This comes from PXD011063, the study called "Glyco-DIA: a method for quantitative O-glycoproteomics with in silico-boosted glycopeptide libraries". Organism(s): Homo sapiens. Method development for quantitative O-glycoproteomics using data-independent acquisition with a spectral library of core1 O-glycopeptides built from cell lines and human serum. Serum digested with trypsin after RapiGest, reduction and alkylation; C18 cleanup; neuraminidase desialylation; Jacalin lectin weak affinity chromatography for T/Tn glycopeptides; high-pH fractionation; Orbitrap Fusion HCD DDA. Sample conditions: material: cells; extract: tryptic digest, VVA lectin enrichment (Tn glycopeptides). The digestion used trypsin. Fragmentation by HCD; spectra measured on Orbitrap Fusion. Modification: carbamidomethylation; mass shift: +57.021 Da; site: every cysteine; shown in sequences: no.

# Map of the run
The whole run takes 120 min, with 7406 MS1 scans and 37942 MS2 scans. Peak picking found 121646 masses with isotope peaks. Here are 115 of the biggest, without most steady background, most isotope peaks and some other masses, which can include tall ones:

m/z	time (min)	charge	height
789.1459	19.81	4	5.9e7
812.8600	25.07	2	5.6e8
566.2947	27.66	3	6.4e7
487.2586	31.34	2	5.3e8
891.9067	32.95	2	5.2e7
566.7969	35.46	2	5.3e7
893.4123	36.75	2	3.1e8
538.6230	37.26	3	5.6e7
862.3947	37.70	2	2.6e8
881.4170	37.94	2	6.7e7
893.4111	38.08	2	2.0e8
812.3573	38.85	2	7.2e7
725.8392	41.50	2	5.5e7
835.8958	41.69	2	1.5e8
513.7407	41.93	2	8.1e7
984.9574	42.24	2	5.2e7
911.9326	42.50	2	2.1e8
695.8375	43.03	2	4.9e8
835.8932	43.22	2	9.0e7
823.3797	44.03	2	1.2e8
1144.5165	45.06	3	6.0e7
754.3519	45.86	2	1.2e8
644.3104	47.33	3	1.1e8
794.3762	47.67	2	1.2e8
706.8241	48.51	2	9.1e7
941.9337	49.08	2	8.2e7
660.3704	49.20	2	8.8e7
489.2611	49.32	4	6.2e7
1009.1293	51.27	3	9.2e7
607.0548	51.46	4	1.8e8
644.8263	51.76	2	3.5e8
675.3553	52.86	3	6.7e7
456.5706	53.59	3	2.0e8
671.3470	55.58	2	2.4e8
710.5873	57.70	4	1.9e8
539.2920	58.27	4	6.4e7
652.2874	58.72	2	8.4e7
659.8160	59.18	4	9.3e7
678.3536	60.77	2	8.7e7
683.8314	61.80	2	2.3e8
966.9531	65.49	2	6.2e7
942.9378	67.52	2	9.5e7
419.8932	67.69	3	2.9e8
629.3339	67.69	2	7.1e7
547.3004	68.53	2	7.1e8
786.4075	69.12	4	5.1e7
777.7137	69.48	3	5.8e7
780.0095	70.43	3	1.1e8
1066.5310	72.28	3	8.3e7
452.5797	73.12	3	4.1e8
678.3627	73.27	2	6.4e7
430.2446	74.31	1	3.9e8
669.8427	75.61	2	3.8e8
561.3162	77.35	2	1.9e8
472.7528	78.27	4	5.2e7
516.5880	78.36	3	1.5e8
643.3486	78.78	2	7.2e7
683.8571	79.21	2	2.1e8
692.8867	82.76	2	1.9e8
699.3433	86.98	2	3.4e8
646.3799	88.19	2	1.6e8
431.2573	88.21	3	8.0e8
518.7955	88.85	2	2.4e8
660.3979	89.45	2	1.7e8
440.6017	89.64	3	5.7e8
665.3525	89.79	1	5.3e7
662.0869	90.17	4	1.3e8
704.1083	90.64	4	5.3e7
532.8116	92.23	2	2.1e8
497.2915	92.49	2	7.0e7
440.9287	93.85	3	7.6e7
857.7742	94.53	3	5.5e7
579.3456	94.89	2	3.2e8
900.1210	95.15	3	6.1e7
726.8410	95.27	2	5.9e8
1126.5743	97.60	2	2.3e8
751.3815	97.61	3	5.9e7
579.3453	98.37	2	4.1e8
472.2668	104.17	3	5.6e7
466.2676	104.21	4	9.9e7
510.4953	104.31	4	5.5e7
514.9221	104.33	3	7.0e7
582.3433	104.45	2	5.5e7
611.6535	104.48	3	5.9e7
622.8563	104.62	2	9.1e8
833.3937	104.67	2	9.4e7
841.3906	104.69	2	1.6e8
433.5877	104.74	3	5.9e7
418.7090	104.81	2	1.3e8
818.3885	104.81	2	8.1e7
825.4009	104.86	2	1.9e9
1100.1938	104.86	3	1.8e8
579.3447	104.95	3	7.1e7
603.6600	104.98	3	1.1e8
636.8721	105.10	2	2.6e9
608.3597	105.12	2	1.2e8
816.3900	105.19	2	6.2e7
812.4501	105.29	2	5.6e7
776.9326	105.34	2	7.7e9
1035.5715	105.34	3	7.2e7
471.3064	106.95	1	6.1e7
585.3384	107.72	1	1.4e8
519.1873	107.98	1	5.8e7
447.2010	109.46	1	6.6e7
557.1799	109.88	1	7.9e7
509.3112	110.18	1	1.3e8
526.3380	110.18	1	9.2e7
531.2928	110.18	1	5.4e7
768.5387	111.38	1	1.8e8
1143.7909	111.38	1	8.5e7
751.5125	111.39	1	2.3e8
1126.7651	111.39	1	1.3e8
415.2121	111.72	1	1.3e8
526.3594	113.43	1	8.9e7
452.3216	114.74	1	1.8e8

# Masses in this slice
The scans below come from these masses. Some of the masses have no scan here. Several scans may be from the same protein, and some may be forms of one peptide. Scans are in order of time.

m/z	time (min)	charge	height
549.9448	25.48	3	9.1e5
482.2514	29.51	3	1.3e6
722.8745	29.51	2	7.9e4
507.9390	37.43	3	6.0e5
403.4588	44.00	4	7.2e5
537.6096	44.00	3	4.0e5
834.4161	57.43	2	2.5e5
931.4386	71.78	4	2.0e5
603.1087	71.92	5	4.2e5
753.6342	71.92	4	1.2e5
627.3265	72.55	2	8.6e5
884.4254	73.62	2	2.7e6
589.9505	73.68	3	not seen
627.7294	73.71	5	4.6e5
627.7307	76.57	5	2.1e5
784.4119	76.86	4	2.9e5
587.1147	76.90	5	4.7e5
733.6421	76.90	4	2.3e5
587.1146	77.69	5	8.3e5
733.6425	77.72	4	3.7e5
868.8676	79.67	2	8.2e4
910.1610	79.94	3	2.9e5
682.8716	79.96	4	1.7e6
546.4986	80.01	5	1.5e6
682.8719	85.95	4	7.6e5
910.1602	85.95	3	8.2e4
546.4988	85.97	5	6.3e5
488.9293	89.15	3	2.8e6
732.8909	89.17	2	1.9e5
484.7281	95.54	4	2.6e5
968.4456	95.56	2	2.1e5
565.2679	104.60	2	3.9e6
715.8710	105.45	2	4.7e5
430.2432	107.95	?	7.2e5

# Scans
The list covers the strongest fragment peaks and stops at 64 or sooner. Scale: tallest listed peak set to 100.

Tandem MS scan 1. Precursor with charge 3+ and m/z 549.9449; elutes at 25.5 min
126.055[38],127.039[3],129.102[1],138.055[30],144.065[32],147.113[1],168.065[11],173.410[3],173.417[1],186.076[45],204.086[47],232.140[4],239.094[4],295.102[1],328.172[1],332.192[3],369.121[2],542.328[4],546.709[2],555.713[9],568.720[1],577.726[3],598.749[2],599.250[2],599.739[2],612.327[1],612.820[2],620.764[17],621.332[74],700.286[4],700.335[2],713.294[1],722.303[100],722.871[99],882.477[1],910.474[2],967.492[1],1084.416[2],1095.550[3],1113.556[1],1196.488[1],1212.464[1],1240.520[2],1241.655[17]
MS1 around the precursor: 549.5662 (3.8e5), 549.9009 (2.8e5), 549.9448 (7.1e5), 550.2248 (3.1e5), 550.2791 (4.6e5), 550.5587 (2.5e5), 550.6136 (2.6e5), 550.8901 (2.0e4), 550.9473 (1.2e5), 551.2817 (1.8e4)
Leading candidate: GRNPSSTPLGQK and O-linked sugar of composition HexNAc2 (+406.159 Da), position not fixed by the fragments (fairly high, 90%)
Source protein: Transmembrane protein 108 (TMEM108, Q6UXF1)
Fragment ions: 147.113 -> y1 | 332.192 -> y3 | 542.328 -> y5 | 328.172 -> b3 | 700.335 -> b7 | 910.474 -> b9 | 967.492 -> b10 | 1095.550 -> b11 | 129.102 -> y1-H2O | 882.477 -> a9 | 138.055 -> ox HexNAc fragment | 144.065 -> ox HexNAc fragment | 168.065 -> ox HexNAc-2H2O | 186.076 -> ox HexNAc-H2O | 204.086 -> ox HexNAc | 621.332 -> Y0++ | 722.871 -> Y1++ | 1241.655 -> Y0

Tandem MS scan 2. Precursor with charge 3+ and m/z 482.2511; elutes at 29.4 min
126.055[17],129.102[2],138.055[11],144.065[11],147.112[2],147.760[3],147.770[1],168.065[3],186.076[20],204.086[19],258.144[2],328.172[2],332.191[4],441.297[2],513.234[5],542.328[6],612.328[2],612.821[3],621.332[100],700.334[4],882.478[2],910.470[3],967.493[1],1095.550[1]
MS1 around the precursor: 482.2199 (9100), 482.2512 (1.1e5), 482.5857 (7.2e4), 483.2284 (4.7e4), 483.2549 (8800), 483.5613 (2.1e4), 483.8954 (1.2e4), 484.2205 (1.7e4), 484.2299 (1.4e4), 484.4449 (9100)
Leading candidate: GRNPSSTPLGQK, carrying O-linked sugar of composition HexNAc1 (+203.079 Da) at an undetermined site (fairly high, 90%)
Source protein: Transmembrane protein 108 (TMEM108, Q6UXF1)
Fragment ions: 147.112 -> y1 | 332.191 -> y3 | 542.328 -> y5 | 328.172 -> b3 | 700.334 -> b7 | 910.470 -> b9 | 967.493 -> b10 | 1095.550 -> b11 | 129.102 -> y1-H2O | 258.144 -> y2-NH3 | 882.478 -> a9 | 138.055 -> ox HexNAc fragment | 144.065 -> ox HexNAc fragment | 168.065 -> ox HexNAc-2H2O | 186.076 -> ox HexNAc-H2O | 204.086 -> ox HexNAc | 621.332 -> Y0++

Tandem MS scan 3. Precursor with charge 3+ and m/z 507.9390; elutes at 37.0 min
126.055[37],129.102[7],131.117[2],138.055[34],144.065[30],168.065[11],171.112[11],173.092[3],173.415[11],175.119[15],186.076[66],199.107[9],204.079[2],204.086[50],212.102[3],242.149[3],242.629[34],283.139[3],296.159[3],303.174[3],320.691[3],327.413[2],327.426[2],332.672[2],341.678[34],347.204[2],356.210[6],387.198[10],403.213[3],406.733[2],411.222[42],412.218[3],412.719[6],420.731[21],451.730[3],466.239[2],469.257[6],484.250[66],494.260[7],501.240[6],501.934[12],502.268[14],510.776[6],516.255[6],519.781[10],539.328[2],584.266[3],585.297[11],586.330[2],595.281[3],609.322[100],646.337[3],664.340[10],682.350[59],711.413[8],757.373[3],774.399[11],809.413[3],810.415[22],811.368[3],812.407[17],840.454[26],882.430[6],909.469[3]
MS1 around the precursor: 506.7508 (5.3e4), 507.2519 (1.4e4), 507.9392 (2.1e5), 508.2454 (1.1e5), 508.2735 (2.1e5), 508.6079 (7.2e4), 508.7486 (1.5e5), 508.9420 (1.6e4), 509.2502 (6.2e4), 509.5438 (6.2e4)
Leading candidate: KKPNATAEPTPPDR (high, 99%)
Source protein: C-type mannose receptor 2 (MRC2, Q9UBG0)
Fragment ions: 175.119 -> y1 | 387.198 -> y3 | 484.250 -> y4 | 242.629 -> y4++ | 585.297 -> y5 | 682.350 -> y6 | 341.678 -> y6++ | 882.430 -> y8 | 129.102 -> b2++ | 539.328 -> b5 | 320.691 -> b6++ | 711.413 -> b7 | 356.210 -> b7++ | 840.454 -> b8 | 420.731 -> b8++ | 469.257 -> b9++ | 519.781 -> b10++ | 466.239 -> y4-H2O | 664.340 -> y6-H2O | 332.672 -> y6-H2O++ | 347.204 -> b7-H2O++ | 412.218 -> b8-NH3++ | 510.776 -> b10-H2O++ | 501.934 -> precursor-H2O+++ | 171.112 -> PT-CO internal | 173.092 -> AT internal | 199.107 -> PT internal | 212.102 -> PN internal | 283.139 -> PNA internal | 296.159 -> PTP internal | 584.266 -> PNATAE internal | 502.268 -> precursor-H2O+++ 13C

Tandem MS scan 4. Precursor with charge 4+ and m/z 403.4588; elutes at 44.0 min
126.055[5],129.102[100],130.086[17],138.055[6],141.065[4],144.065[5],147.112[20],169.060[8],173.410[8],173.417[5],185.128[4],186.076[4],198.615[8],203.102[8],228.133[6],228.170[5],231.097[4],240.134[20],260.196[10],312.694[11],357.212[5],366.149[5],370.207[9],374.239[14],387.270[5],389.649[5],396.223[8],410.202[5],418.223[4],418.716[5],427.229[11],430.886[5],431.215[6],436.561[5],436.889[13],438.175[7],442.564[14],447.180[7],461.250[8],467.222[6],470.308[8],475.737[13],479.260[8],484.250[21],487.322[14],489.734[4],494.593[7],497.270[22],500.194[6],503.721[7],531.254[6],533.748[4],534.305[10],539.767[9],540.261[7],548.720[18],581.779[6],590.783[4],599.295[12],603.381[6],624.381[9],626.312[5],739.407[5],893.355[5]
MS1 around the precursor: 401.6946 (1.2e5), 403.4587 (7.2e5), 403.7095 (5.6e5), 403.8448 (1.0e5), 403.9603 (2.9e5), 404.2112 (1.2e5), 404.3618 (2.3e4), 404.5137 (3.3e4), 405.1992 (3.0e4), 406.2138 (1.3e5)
Leading candidate: EGVKTENNDHINLK (high, 99%)
Source protein: Small ubiquitin-related modifier 2 (SUMO2, P61956)
Fragment ions: 147.112 -> y1 | 260.196 -> y2 | 374.239 -> y3 | 487.322 -> y4 | 624.381 -> y5 | 312.694 -> y5++ | 739.407 -> y6 | 370.207 -> y6++ | 427.229 -> y7++ | 484.250 -> y8++ | 599.295 -> y10++ | 442.564 -> y11+++ | 494.593 -> y13+++ | 129.102 -> y1-H2O | 130.086 -> y1-NH3 | 357.212 -> y3-NH3 | 418.223 -> y7-H2O++ | 418.716 -> y7-NH3++ | 475.737 -> y8-NH3++ | 539.767 -> y9-H2O++ | 540.261 -> y9-NH3++ | 590.783 -> y10-NH3++ | 169.060 -> b2-H2O | 396.223 -> b4-H2O | 198.615 -> b4-H2O++ | 497.270 -> b5-H2O | 626.312 -> b6-H2O | 203.102 -> TE-CO internal | 228.133 -> IN internal | 228.170 -> VK internal | 231.097 -> TE internal

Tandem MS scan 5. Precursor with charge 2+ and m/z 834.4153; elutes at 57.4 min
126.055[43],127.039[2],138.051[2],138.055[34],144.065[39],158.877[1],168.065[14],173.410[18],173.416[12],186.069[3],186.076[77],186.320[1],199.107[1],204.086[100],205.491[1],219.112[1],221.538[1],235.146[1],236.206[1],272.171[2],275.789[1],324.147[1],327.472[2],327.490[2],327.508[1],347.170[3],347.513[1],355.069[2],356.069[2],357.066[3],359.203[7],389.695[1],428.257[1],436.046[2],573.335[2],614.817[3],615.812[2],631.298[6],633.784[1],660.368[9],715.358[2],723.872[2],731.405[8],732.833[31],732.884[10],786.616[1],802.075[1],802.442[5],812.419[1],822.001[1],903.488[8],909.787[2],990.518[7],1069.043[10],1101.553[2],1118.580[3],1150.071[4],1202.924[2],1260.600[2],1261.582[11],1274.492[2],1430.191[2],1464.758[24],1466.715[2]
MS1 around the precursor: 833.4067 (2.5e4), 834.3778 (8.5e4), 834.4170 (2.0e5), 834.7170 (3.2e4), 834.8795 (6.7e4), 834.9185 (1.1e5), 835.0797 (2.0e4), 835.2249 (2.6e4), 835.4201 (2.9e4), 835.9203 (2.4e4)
Leading candidate: no peptide assigned

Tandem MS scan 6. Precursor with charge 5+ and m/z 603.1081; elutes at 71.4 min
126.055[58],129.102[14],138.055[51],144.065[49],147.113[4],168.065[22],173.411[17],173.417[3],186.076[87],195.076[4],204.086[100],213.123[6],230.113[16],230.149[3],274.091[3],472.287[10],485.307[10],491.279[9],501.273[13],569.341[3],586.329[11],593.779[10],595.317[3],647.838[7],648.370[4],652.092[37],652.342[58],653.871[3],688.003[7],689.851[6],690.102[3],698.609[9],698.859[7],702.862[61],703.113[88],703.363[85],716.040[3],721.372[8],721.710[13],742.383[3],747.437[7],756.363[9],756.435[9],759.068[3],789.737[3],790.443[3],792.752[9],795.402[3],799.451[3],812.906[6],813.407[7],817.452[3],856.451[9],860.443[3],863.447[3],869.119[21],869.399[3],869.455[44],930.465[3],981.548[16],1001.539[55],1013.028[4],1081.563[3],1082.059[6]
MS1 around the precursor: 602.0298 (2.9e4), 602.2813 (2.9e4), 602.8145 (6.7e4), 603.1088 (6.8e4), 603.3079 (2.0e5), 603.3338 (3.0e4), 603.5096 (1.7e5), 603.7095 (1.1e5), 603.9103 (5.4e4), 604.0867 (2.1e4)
Leading candidate: TQTIHSTYSHQQVIPHVYPVAAK plus O-linked sugar of composition HexNAc2 (+406.159 Da), site not determined (fairly high, 90%)
Source protein: Latent-transforming growth factor beta-binding protein 1 (LTBP1, Q14766)
Fragment ions: 147.113 -> y1 | 485.307 -> y5 | 648.370 -> y6 | 747.437 -> y7 | 981.548 -> y9 | 491.279 -> y9++ | 1013.028 -> y18++ | 1081.563 -> y19++ | 721.372 -> y19+++ | 759.068 -> y20+++ | 792.752 -> y21+++ | 230.113 -> b2 | 756.363 -> b13++ | 812.906 -> b14++ | 129.102 -> y1-H2O | 138.055 -> ox HexNAc fragment | 144.065 -> ox HexNAc fragment | 168.065 -> ox HexNAc-2H2O | 186.076 -> ox HexNAc-H2O | 204.086 -> ox HexNAc | 652.092 -> Y0++++ | 702.862 -> Y1++++ | 869.119 -> Y0+++ | 652.342 -> Y0++++ 13C | 703.113 -> Y1++++ 13C | 703.363 -> Y1++++ 13C2 | 721.710 -> y19+++ 13C | 813.407 -> b14++ 13C | 869.455 -> Y0+++ 13C | 1082.059 -> y19++ 13C

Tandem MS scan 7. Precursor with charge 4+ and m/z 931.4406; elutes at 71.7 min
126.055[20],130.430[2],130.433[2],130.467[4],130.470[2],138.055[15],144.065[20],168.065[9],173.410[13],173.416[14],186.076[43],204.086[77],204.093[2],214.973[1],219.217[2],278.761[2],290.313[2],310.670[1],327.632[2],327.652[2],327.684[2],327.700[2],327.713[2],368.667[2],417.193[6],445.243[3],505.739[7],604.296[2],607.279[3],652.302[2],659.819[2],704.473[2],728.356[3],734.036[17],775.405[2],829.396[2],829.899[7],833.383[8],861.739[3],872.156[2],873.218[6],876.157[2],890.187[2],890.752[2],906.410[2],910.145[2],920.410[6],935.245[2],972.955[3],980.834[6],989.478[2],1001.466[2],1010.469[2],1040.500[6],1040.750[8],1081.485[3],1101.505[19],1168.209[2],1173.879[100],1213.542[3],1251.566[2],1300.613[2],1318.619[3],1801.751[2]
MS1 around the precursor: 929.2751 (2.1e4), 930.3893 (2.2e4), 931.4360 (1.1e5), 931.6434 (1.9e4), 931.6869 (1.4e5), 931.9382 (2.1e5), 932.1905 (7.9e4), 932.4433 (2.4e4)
Leading candidate: none found

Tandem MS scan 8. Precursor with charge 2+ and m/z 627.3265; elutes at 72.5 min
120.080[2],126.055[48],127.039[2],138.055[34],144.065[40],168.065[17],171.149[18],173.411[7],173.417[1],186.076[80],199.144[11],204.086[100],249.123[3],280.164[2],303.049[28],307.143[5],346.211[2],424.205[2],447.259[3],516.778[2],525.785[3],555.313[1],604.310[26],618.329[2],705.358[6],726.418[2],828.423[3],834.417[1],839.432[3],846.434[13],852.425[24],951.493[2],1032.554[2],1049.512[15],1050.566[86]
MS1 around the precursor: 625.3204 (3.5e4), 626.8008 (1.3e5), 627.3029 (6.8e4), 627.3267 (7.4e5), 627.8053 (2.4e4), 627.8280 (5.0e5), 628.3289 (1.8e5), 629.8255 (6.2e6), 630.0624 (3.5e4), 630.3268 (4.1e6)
Leading candidate: VVFTPSICK, carrying O-linked sugar of composition HexNAc1 (+203.079 Da) at an undetermined site (fairly high, 90%)
Source protein: Latent-transforming growth factor beta-binding protein 1 (LTBP1, Q14766)
Fragment ions: 307.143 -> y2 | 604.310 -> y5 | 705.358 -> y6 | 852.425 -> y7 | 951.493 -> y8 | 199.144 -> b2 | 346.211 -> b3 | 447.259 -> b4 | 834.417 -> y7-H2O | 726.418 -> b7-H2O | 171.149 -> a2 | 138.055 -> ox HexNAc fragment | 144.065 -> ox HexNAc fragment | 168.065 -> ox HexNAc-2H2O | 186.076 -> ox HexNAc-H2O | 204.086 -> ox HexNAc | 525.785 -> Y0++ | 1050.566 -> Y0 | 249.123 -> FT internal | 120.080 -> immonium F

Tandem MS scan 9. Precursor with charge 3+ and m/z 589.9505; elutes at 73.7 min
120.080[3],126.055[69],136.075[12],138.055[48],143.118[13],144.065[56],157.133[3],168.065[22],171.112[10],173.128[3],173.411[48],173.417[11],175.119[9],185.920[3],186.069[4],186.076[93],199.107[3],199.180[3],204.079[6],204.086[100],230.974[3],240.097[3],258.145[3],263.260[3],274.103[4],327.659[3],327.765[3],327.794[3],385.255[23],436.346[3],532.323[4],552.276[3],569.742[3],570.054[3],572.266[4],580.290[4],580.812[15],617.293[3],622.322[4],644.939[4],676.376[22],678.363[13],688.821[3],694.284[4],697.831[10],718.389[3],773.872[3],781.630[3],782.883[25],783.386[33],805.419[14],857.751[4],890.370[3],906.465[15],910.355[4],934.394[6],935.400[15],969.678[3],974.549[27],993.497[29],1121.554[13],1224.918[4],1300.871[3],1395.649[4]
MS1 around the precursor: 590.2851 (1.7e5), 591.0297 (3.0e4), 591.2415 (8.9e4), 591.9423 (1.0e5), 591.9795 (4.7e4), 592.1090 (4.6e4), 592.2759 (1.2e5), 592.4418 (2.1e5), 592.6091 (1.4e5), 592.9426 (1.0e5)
Leading candidate: GISGEQSTEGSFPLR with O-linked sugar of composition HexNAc1 (+203.079 Da) (unlocalised) (fairly high, 90%)
Source protein: Latent-transforming growth factor beta-binding protein 1 (LTBP1, Q14766)
Fragment ions: 175.119 -> y1 | 385.255 -> y3 | 532.323 -> y4 | 676.376 -> y6 | 805.419 -> y7 | 906.465 -> y8 | 993.497 -> y9 | 1121.554 -> y10 | 697.831 -> y13++ | 171.112 -> b2 | 258.145 -> b3 | 572.266 -> b6 | 552.276 -> y10-H2O++ | 617.293 -> y11-NH3++ | 688.821 -> y13-H2O++ | 143.118 -> a2 | 138.055 -> ox HexNAc fragment | 144.065 -> ox HexNAc fragment | 168.065 -> ox HexNAc-2H2O | 186.076 -> ox HexNAc-H2O | 204.086 -> ox HexNAc | 782.883 -> Y0++ | 274.103 -> SGE internal | 120.080 -> immonium F | 783.386 -> Y0++ 13C

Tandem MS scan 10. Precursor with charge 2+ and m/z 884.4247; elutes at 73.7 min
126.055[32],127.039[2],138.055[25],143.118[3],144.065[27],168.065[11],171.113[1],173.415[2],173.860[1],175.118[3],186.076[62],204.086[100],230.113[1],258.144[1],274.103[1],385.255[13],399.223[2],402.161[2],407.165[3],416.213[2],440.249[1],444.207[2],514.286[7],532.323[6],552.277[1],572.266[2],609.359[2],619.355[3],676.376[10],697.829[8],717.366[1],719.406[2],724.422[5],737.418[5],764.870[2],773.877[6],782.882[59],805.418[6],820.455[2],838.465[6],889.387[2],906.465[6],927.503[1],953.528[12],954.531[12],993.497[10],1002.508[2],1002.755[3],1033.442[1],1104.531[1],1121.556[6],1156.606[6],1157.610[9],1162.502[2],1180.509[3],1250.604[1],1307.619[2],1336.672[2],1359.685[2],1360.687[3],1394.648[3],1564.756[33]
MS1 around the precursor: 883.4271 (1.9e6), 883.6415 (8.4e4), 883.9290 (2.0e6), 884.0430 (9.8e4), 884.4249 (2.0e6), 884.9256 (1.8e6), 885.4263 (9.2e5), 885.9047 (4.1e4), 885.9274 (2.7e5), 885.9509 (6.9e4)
Leading candidate: GISGEQSTEGSFPLR + O-linked sugar of composition HexNAc1 (+203.079 Da) (site open) (fairly high, 90%)
Source protein: Latent-transforming growth factor beta-binding protein 1 (LTBP1, Q14766)
Fragment ions: 175.118 -> y1 | 385.255 -> y3 | 532.323 -> y4 | 619.355 -> y5 | 676.376 -> y6 | 805.418 -> y7 | 906.465 -> y8 | 993.497 -> y9 | 1121.556 -> y10 | 1250.604 -> y11 | 1307.619 -> y12 | 1394.648 -> y13 | 697.829 -> y13++ | 171.113 -> b2 | 258.144 -> b3 | 444.207 -> b5 | 572.266 -> b6 | 889.387 -> b9 | 1033.442 -> b11 | 1180.509 -> b12 | 1104.531 -> y10-NH3 | 552.277 -> y10-H2O++ | 1162.502 -> b12-H2O | 143.118 -> a2 | 416.213 -> a5 | 138.055 -> ox HexNAc fragment | 144.065 -> ox HexNAc fragment | 168.065 -> ox HexNAc-2H2O | 186.076 -> ox HexNAc-H2O | 204.086 -> ox HexNAc | 782.882 -> Y0++ | 1564.756 -> Y0 | 274.103 -> SGE internal | 402.161 -> SGEQ internal

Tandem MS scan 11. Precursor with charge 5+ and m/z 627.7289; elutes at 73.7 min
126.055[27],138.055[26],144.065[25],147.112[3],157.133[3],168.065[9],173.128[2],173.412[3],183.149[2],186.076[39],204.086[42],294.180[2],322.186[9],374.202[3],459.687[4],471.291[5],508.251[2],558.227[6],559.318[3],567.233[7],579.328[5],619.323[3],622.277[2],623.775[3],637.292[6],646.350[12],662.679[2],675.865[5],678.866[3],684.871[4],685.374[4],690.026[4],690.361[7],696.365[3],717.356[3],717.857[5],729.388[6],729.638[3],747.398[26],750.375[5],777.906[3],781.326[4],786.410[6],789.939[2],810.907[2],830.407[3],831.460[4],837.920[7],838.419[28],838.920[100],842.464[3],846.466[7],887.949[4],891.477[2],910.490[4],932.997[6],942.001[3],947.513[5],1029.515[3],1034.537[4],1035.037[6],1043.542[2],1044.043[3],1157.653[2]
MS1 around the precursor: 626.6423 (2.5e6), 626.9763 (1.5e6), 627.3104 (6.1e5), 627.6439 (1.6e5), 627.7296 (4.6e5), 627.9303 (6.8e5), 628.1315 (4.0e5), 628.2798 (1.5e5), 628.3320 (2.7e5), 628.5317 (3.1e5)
Leading candidate: no peptide assigned

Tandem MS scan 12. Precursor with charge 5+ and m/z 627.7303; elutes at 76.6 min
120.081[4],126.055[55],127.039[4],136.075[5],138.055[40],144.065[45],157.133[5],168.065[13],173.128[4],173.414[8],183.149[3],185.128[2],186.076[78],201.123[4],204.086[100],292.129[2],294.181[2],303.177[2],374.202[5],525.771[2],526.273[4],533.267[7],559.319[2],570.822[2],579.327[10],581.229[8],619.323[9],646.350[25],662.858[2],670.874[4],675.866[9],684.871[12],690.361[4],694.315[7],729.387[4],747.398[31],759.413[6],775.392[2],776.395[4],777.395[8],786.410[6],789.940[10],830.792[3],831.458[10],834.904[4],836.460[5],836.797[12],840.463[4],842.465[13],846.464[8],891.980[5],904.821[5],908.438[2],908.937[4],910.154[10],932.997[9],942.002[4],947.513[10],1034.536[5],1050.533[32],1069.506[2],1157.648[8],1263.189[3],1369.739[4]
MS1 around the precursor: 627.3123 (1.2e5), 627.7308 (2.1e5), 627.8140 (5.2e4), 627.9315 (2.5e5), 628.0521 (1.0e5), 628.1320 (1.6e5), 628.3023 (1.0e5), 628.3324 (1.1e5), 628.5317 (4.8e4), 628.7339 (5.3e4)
Leading candidate: not identified

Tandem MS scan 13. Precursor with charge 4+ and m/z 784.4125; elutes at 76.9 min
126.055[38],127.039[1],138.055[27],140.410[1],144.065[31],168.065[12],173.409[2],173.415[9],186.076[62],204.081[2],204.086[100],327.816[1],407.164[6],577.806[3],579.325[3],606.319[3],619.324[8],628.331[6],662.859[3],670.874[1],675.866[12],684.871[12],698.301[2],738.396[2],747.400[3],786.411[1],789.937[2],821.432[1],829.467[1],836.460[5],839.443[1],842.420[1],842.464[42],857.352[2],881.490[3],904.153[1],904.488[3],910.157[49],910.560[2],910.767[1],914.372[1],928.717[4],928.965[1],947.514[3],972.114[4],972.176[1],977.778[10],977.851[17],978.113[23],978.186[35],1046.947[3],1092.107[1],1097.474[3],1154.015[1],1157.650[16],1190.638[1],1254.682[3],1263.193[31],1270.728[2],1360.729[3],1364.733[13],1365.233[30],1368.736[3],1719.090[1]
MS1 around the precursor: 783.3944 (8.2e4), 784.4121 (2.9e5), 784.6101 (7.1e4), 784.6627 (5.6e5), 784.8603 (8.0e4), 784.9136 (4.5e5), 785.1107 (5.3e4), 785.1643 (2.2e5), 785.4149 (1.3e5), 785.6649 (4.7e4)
Leading candidate: not identified

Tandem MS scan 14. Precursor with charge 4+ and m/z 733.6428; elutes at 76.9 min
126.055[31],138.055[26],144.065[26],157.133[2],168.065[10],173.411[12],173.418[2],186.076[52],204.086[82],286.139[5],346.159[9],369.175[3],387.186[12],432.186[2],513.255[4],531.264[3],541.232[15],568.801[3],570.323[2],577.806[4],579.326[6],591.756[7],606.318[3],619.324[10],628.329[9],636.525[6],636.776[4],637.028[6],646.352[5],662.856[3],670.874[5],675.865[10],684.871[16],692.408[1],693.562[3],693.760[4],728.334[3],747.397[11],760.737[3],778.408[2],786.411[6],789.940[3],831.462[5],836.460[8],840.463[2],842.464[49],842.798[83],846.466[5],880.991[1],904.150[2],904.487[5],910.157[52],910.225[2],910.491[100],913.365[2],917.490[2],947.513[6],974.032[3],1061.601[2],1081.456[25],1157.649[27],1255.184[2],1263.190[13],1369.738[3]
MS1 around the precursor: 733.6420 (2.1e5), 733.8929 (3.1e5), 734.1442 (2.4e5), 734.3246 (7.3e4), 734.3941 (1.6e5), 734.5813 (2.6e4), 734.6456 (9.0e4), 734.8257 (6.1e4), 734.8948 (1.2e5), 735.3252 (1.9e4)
Leading candidate: ALGTHVIHSTHTLPLTVTSQQGVK, carrying O-linked sugar of composition HexNAc2 (+406.159 Da) at an undetermined site (fairly high, 90%)
Source protein: Latent-transforming growth factor beta-binding protein 1 (LTBP1, Q14766)
Fragment ions: 646.352 -> y6 | 747.397 -> y7 | 846.466 -> y8 | 947.513 -> y9 | 1157.649 -> y11 | 917.490 -> y17++ | 974.032 -> y18++ | 579.326 -> b6 | 692.408 -> b7 | 577.806 -> b11++ | 628.329 -> b12++ | 684.871 -> b13++ | 789.940 -> b15++ | 840.463 -> b16++ | 760.737 -> b22+++ | 570.323 -> y11-H2O++ | 568.801 -> b11-H2O++ | 619.324 -> b12-H2O++ | 675.865 -> b13-H2O++ | 831.462 -> b16-H2O++ | 880.991 -> b17-H2O++ | 157.133 -> a2 | 138.055 -> ox HexNAc fragment | 144.065 -> ox HexNAc fragment | 168.065 -> ox HexNAc-2H2O | 186.076 -> ox HexNAc-H2O | 204.086 -> ox HexNAc | 842.464 -> Y0+++ | 910.157 -> Y1+++ | 1263.190 -> Y0++ | 842.798 -> Y0+++ 13C | 910.491 -> Y1+++ 13C

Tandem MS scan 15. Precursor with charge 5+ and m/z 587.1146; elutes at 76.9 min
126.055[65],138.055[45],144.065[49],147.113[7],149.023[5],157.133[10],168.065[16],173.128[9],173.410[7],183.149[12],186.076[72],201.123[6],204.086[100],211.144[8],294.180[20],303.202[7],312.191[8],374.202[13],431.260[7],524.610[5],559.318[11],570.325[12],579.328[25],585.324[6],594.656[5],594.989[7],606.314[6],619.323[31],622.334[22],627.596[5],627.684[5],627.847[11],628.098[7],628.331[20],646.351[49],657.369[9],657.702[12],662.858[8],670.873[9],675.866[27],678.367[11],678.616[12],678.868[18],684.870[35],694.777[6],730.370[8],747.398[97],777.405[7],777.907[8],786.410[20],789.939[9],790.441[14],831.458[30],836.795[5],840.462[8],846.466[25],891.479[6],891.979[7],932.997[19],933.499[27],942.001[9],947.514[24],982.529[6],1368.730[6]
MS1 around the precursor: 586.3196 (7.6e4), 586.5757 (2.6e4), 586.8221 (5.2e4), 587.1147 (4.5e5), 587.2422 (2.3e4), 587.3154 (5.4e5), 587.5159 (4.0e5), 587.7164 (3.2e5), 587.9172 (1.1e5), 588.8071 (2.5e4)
Leading candidate: unknown

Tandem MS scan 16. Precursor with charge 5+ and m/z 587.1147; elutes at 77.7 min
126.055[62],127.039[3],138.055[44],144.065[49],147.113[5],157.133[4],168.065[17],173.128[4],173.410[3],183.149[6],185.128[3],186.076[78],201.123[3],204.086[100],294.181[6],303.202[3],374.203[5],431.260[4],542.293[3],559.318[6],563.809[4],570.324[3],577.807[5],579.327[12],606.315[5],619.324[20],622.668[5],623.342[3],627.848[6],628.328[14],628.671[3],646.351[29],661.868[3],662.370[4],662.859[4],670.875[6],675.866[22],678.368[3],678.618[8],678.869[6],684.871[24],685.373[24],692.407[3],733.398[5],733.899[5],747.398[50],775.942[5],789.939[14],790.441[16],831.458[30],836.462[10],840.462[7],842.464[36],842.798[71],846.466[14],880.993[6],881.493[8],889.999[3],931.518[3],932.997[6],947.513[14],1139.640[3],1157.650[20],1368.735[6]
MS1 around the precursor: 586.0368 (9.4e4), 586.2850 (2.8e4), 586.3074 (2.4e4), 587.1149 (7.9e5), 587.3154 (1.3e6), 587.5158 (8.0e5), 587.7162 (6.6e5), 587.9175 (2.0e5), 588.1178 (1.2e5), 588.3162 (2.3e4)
Leading candidate: ALGTHVIHSTHTLPLTVTSQQGVK plus O-linked sugar of composition HexNAc2 (+406.159 Da), site not determined (fairly high, 90%)
Source protein: Latent-transforming growth factor beta-binding protein 1 (LTBP1, Q14766)
Fragment ions: 147.113 -> y1 | 303.202 -> y3 | 431.260 -> y4 | 559.318 -> y5 | 646.351 -> y6 | 747.398 -> y7 | 374.203 -> y7++ | 846.466 -> y8 | 947.513 -> y9 | 1157.650 -> y11 | 185.128 -> b2 | 579.327 -> b6 | 692.407 -> b7 | 577.807 -> b11++ | 628.328 -> b12++ | 1368.735 -> b13 | 684.871 -> b13++ | 733.398 -> b14++ | 789.939 -> b15++ | 840.462 -> b16++ | 889.999 -> b17++ | 542.293 -> y5-NH3 | 1139.640 -> y11-H2O | 570.324 -> y11-H2O++ | 619.324 -> b12-H2O++ | 675.866 -> b13-H2O++ | 831.458 -> b16-H2O++ | 880.993 -> b17-H2O++ | 931.518 -> b18-H2O++ | 157.133 -> a2 | 138.055 -> ox HexNAc fragment | 144.065 -> ox HexNAc fragment | 168.065 -> ox HexNAc-2H2O | 186.076 -> ox HexNAc-H2O | 204.086 -> ox HexNAc | 842.464 -> Y0+++ | 173.128 -> TV-CO internal | 201.123 -> TV internal | 685.373 -> b13++ 13C | 733.899 -> b14++ 13C | 790.441 -> b15++ 13C | 842.798 -> Y0+++ 13C | 881.493 -> b17-H2O++ 13C

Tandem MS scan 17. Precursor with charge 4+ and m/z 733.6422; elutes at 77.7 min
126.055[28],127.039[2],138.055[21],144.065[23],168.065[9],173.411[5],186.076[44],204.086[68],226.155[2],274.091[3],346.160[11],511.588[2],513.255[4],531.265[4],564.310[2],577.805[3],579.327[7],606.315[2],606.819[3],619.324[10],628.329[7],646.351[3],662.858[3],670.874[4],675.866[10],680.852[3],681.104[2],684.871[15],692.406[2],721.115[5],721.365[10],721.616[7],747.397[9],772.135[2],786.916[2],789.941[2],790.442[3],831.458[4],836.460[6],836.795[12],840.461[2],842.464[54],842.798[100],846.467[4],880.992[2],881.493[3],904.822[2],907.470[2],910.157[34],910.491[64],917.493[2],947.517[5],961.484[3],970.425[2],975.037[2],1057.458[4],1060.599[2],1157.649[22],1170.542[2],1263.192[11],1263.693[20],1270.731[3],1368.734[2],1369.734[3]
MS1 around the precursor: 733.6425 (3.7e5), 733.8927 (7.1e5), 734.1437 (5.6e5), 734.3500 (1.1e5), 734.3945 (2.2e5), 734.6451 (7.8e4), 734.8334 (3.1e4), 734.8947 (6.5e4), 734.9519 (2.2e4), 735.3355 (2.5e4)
Leading candidate: ALGTHVIHSTHTLPLTVTSQQGVK + O-linked sugar of composition HexNAc2 (+406.159 Da) (site open) (fairly high, 90%)
Source protein: Latent-transforming growth factor beta-binding protein 1 (LTBP1, Q14766)
Fragment ions: 646.351 -> y6 | 747.397 -> y7 | 846.467 -> y8 | 947.517 -> y9 | 1060.599 -> y10 | 1157.649 -> y11 | 1270.731 -> y12 | 917.493 -> y17++ | 579.327 -> b6 | 692.406 -> b7 | 577.805 -> b11++ | 628.329 -> b12++ | 1368.734 -> b13 | 684.871 -> b13++ | 789.941 -> b15++ | 840.461 -> b16++ | 619.324 -> b12-H2O++ | 675.866 -> b13-H2O++ | 831.458 -> b16-H2O++ | 880.992 -> b17-H2O++ | 975.037 -> b19-H2O++ | 138.055 -> ox HexNAc fragment | 144.065 -> ox HexNAc fragment | 168.065 -> ox HexNAc-2H2O | 186.076 -> ox HexNAc-H2O | 204.086 -> ox HexNAc | 842.464 -> Y0+++ | 910.157 -> Y1+++ | 1263.192 -> Y0++ | 790.442 -> b15++ 13C | 842.798 -> Y0+++ 13C | 881.493 -> b17-H2O++ 13C | 910.491 -> Y1+++ 13C | 1263.693 -> Y0++ 13C | 1369.734 -> b13 13C

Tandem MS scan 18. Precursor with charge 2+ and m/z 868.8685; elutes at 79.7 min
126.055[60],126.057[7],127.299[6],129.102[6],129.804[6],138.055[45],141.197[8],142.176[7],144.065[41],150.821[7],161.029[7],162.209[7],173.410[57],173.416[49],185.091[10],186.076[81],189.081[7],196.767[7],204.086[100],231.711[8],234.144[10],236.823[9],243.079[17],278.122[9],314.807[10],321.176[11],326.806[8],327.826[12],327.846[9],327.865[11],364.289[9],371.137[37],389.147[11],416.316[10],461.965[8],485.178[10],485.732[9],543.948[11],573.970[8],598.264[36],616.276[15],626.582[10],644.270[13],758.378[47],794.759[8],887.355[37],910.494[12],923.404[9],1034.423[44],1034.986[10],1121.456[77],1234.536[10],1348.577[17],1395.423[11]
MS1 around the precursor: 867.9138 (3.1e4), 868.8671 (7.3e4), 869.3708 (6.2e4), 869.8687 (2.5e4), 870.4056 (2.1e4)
Leading candidate: EMQNLSFQDCYSSK (high, 99%)
Source protein: Enoyl-CoA hydratase, mitochondrial (ECHS1, P30084)
Fragment ions: 234.144 -> y2 | 321.176 -> y3 | 644.270 -> y5 | 887.355 -> y7 | 1034.423 -> y8 | 1121.456 -> y9 | 1234.536 -> y10 | 1348.577 -> y11 | 389.147 -> b3 | 616.276 -> b5 | 129.102 -> y1-H2O | 243.079 -> b2-H2O | 371.137 -> b3-H2O | 485.178 -> b4-H2O | 598.264 -> b5-H2O

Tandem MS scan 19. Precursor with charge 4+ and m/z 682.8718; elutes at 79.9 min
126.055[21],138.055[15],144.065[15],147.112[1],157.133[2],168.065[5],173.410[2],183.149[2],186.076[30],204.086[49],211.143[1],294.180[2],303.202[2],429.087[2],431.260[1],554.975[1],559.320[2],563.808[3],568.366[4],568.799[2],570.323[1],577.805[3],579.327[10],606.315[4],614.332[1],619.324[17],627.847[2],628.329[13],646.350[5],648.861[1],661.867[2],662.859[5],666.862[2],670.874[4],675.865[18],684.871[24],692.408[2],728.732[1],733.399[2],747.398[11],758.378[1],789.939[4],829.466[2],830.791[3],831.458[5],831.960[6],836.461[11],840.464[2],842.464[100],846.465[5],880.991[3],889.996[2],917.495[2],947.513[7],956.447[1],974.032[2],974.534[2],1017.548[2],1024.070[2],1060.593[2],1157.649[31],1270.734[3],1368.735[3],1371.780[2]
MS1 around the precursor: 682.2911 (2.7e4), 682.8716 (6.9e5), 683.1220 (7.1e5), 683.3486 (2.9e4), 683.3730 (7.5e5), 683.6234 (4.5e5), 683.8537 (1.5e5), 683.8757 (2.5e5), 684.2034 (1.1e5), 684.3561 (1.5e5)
Leading candidate: ALGTHVIHSTHTLPLTVTSQQGVK and O-linked sugar of composition HexNAc1 (+203.079 Da), position not fixed by the fragments (fairly high, 90%)
Source protein: Latent-transforming growth factor beta-binding protein 1 (LTBP1, Q14766)
Fragment ions: 147.112 -> y1 | 303.202 -> y3 | 431.260 -> y4 | 559.320 -> y5 | 646.350 -> y6 | 747.398 -> y7 | 846.465 -> y8 | 947.513 -> y9 | 1060.593 -> y10 | 1157.649 -> y11 | 1270.734 -> y12 | 1371.780 -> y13 | 917.495 -> y17++ | 974.032 -> y18++ | 579.327 -> b6 | 692.408 -> b7 | 829.466 -> b8 | 1017.548 -> b10 | 577.805 -> b11++ | 628.329 -> b12++ | 1368.735 -> b13 | 684.871 -> b13++ | 733.399 -> b14++ | 789.939 -> b15++ | 840.464 -> b16++ | 889.996 -> b17++ | 570.323 -> y11-H2O++ | 568.799 -> b11-H2O++ | 619.324 -> b12-H2O++ | 675.865 -> b13-H2O++ | 831.458 -> b16-H2O++ | 880.991 -> b17-H2O++ | 157.133 -> a2 | 138.055 -> ox HexNAc fragment | 144.065 -> ox HexNAc fragment | 168.065 -> ox HexNAc-2H2O | 186.076 -> ox HexNAc-H2O | 204.086 -> ox HexNAc | 842.464 -> Y0+++ | 183.149 -> LP-CO internal | 211.143 -> LP internal | 831.960 -> b16-H2O++ 13C | 974.534 -> y18++ 13C

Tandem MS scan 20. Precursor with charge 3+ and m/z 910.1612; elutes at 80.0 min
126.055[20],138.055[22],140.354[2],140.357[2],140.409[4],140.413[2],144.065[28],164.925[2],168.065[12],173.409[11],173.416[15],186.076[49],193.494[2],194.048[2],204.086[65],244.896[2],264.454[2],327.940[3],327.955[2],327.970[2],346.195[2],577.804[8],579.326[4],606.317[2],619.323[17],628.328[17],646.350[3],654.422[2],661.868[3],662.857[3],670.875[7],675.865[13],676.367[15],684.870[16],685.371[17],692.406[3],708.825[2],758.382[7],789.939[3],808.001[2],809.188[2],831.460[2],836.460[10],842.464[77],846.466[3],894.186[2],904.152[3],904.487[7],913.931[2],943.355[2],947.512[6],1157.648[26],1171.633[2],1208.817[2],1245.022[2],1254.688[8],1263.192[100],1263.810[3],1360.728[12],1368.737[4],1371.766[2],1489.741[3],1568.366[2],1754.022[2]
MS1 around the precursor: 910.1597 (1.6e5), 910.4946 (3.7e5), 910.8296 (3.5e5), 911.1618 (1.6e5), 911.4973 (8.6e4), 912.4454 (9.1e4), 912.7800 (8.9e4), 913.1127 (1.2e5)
Leading candidate: no confident match

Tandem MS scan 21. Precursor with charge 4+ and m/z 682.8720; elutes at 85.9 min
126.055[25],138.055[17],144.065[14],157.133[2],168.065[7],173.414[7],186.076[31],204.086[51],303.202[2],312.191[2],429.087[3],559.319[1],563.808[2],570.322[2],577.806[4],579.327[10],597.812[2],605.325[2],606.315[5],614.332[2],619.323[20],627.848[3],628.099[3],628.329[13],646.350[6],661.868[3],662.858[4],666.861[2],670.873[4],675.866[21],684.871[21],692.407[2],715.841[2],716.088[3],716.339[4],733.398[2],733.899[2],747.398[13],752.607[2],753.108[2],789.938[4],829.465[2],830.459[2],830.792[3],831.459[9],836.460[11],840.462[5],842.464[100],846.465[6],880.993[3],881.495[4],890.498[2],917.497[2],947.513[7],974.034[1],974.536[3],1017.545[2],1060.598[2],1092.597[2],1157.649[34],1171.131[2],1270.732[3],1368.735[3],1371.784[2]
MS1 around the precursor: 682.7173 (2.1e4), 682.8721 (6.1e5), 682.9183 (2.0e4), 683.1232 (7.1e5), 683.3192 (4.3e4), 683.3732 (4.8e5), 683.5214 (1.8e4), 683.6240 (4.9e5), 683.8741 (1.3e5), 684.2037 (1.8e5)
Leading candidate: ALGTHVIHSTHTLPLTVTSQQGVK with O-linked sugar of composition HexNAc1 (+203.079 Da) (unlocalised) (fairly high, 90%)
Source protein: Latent-transforming growth factor beta-binding protein 1 (LTBP1, Q14766)
Fragment ions: 303.202 -> y3 | 559.319 -> y5 | 646.350 -> y6 | 747.398 -> y7 | 846.465 -> y8 | 947.513 -> y9 | 1060.598 -> y10 | 1157.649 -> y11 | 1270.732 -> y12 | 1371.784 -> y13 | 917.497 -> y17++ | 974.034 -> y18++ | 1171.131 -> y22++ | 579.327 -> b6 | 692.407 -> b7 | 829.465 -> b8 | 1017.545 -> b10 | 577.806 -> b11++ | 628.329 -> b12++ | 1368.735 -> b13 | 684.871 -> b13++ | 733.398 -> b14++ | 789.938 -> b15++ | 840.462 -> b16++ | 570.322 -> y11-H2O++ | 619.323 -> b12-H2O++ | 675.866 -> b13-H2O++ | 831.459 -> b16-H2O++ | 880.993 -> b17-H2O++ | 157.133 -> a2 | 138.055 -> ox HexNAc fragment | 144.065 -> ox HexNAc fragment | 168.065 -> ox HexNAc-2H2O | 186.076 -> ox HexNAc-H2O | 204.086 -> ox HexNAc | 842.464 -> Y0+++ | 312.191 -> TLP internal | 733.899 -> b14++ 13C | 881.495 -> b17-H2O++ 13C | 974.536 -> y18++ 13C

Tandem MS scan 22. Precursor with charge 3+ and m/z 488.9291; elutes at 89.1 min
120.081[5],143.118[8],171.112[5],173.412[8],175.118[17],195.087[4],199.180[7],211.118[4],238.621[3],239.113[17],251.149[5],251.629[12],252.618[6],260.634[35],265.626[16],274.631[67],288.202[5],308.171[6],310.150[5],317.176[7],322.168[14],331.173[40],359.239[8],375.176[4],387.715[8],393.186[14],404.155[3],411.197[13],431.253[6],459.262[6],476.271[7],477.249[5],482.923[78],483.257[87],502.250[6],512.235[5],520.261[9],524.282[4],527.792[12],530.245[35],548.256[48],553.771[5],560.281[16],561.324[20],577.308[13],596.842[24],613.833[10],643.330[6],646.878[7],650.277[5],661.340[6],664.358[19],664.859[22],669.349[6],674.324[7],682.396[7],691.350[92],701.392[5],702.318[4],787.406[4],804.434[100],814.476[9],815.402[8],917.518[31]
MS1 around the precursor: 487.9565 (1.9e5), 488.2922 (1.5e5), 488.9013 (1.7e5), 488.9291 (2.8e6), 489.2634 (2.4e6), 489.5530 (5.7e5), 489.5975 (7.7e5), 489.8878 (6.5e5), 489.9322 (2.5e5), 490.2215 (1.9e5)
Leading candidate: HTATHLLNW(+31.99)ALR (fairly high, 90%)
Source protein: Alanine--tRNA ligase, mitochondrial (AARS2, Q5JTZ9)
Fragment ions: 175.118 -> y1 | 288.202 -> y2 | 359.239 -> y3 | 577.308 -> y4 | 691.350 -> y5 | 804.434 -> y6 | 917.518 -> y7 | 459.262 -> y7++ | 527.792 -> y8++ | 613.833 -> y10++ | 664.358 -> y11++ | 239.113 -> b2 | 310.150 -> b3 | 411.197 -> b4 | 548.256 -> b5 | 274.631 -> b5++ | 661.340 -> b6 | 331.173 -> b6++ | 387.715 -> b7++ | 553.771 -> b9++ | 560.281 -> y4-NH3 | 674.324 -> y5-NH3 | 787.406 -> y6-NH3 | 393.186 -> b4-H2O | 530.245 -> b5-H2O | 265.626 -> b5-H2O++ | 643.330 -> b6-H2O | 322.168 -> b6-H2O++ | 211.118 -> a2 | 520.261 -> a5 | 482.923 -> precursor-H2O+++ | 251.149 -> HL internal | 404.155 -> NW(+31.99)A internal | 483.257 -> precursor-H2O+++ 13C | 664.859 -> y11++ 13C

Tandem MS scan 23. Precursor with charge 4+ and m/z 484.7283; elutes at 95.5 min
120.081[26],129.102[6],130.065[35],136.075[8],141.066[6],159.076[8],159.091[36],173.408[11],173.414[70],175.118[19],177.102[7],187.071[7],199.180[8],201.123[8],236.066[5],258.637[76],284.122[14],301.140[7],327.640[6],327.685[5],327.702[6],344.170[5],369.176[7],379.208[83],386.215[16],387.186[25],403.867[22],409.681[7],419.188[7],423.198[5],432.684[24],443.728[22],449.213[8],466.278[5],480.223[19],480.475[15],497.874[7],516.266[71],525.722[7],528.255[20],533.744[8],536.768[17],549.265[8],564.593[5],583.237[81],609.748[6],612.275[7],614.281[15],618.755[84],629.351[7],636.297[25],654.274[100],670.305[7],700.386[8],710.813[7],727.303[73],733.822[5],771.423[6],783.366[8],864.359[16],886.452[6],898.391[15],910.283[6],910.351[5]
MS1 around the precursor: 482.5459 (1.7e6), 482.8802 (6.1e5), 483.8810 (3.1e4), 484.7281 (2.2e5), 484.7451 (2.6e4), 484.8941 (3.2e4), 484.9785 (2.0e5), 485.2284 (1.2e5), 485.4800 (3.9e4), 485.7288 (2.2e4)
Leading candidate: RYEYDHWDAAIHGFR (high, 99%)
Source protein: Alpha-ketoglutarate-dependent dioxygenase alkB homolog 7, mitochondrial (ALKBH7, Q9BT30)
Fragment ions: 175.118 -> y1 | 379.208 -> y3 | 516.266 -> y4 | 258.637 -> y4++ | 629.351 -> y5 | 700.386 -> y6 | 771.423 -> y7 | 386.215 -> y7++ | 886.452 -> y8 | 443.728 -> y8++ | 536.768 -> y9++ | 403.867 -> y10+++ | 449.213 -> b3 | 612.275 -> b4 | 727.303 -> b5 | 864.359 -> b6 | 432.684 -> b6++ | 525.722 -> b7++ | 583.237 -> b8++ | 618.755 -> b9++ | 654.274 -> b10++ | 710.813 -> b11++ | 528.255 -> y9-NH3++ | 609.748 -> b9-H2O++ | 480.223 -> precursor-H2O++++ | 159.076 -> DA-CO internal | 187.071 -> DA internal | 120.081 -> immonium F | 136.075 -> immonium Y | 159.091 -> immonium W | 480.475 -> precursor-H2O++++ 13C

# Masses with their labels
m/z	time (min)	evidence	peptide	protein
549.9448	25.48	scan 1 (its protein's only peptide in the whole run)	GRNPSSTPLGQK and O-linked sugar of composition HexNAc2 (+406.159 Da), position not fixed by the fragments	TMEM108 (rests on one peptide)
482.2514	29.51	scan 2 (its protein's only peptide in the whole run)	GRNPSSTPLGQK plus O-linked sugar of composition HexNAc1 (+203.079 Da), site not determined	TMEM108 (rests on one peptide)
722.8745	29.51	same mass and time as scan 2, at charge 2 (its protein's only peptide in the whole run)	GRNPSSTPLGQK and O-linked sugar of composition HexNAc1 (+203.079 Da), position not fixed by the fragments	TMEM108 (rests on one peptide)
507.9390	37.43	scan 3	KKPNATAEPTPPDR	MRC2
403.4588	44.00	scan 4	EGVKTENNDHINLK	SUMO2
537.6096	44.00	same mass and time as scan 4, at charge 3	EGVKTENNDHINLK	SUMO2
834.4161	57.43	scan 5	not assigned	-
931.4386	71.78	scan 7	not assigned	-
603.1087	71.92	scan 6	TQTIHSTYSHQQVIPHVYPVAAK + O-linked sugar of composition HexNAc2 (+406.159 Da) (site open)	LTBP1
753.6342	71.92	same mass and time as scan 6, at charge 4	TQTIHSTYSHQQVIPHVYPVAAK, carrying O-linked sugar of composition HexNAc2 (+406.159 Da) at an undetermined site	LTBP1
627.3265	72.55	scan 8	VVFTPSICK + O-linked sugar of composition HexNAc1 (+203.079 Da) (site open)	LTBP1
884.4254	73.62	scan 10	GISGEQSTEGSFPLR with O-linked sugar of composition HexNAc1 (+203.079 Da); the site is not settled	LTBP1
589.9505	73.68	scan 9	GISGEQSTEGSFPLR, carrying O-linked sugar of composition HexNAc1 (+203.079 Da) at an undetermined site	LTBP1
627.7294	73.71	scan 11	not assigned	-
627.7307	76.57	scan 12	not assigned	-
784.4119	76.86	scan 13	not assigned	-
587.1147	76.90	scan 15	not assigned	-
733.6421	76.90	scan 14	ALGTHVIHSTHTLPLTVTSQQGVK, carrying O-linked sugar of composition HexNAc2 (+406.159 Da) at an undetermined site	LTBP1
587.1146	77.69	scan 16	ALGTHVIHSTHTLPLTVTSQQGVK with O-linked sugar of composition HexNAc2 (+406.159 Da); the site is not settled	LTBP1
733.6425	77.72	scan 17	ALGTHVIHSTHTLPLTVTSQQGVK with O-linked sugar of composition HexNAc2 (+406.159 Da); the site is not settled	LTBP1
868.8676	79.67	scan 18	EMQNLSFQDCYSSK	ECHS1
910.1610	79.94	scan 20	not assigned	-
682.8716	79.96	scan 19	ALGTHVIHSTHTLPLTVTSQQGVK with O-linked sugar of composition HexNAc1 (+203.079 Da); the site is not settled	LTBP1
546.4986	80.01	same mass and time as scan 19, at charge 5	ALGTHVIHSTHTLPLTVTSQQGVK plus O-linked sugar of composition HexNAc1 (+203.079 Da), site not determined	LTBP1
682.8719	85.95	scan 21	ALGTHVIHSTHTLPLTVTSQQGVK and O-linked sugar of composition HexNAc1 (+203.079 Da), position not fixed by the fragments	LTBP1
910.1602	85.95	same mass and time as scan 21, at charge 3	ALGTHVIHSTHTLPLTVTSQQGVK with O-linked sugar of composition HexNAc1 (+203.079 Da) (unlocalised)	LTBP1
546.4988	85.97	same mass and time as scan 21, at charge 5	ALGTHVIHSTHTLPLTVTSQQGVK and O-linked sugar of composition HexNAc1 (+203.079 Da), position not fixed by the fragments	LTBP1
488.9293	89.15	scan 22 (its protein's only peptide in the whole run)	HTATHLLNW(+31.99)ALR	AARS2 (rests on one peptide)
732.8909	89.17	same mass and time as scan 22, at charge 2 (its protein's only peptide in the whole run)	HTATHLLNW(+31.99)ALR	AARS2 (rests on one peptide)
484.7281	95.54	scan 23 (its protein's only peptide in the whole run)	RYEYDHWDAAIHGFR	ALKBH7 (rests on one peptide)
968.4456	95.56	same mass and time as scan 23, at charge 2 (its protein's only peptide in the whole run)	RYEYDHWDAAIHGFR	ALKBH7 (rests on one peptide)
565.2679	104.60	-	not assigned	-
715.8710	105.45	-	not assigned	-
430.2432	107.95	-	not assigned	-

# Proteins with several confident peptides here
- Scans 6, 8, 9, 10, 14, 16, 17, 19 and 21: 4 peptides of Latent-transforming growth factor beta-binding protein 1 (LTBP1, Q14766). These scans cover residues 319-333, 354-362, 452-475 and 531-553 of its 1721 residues.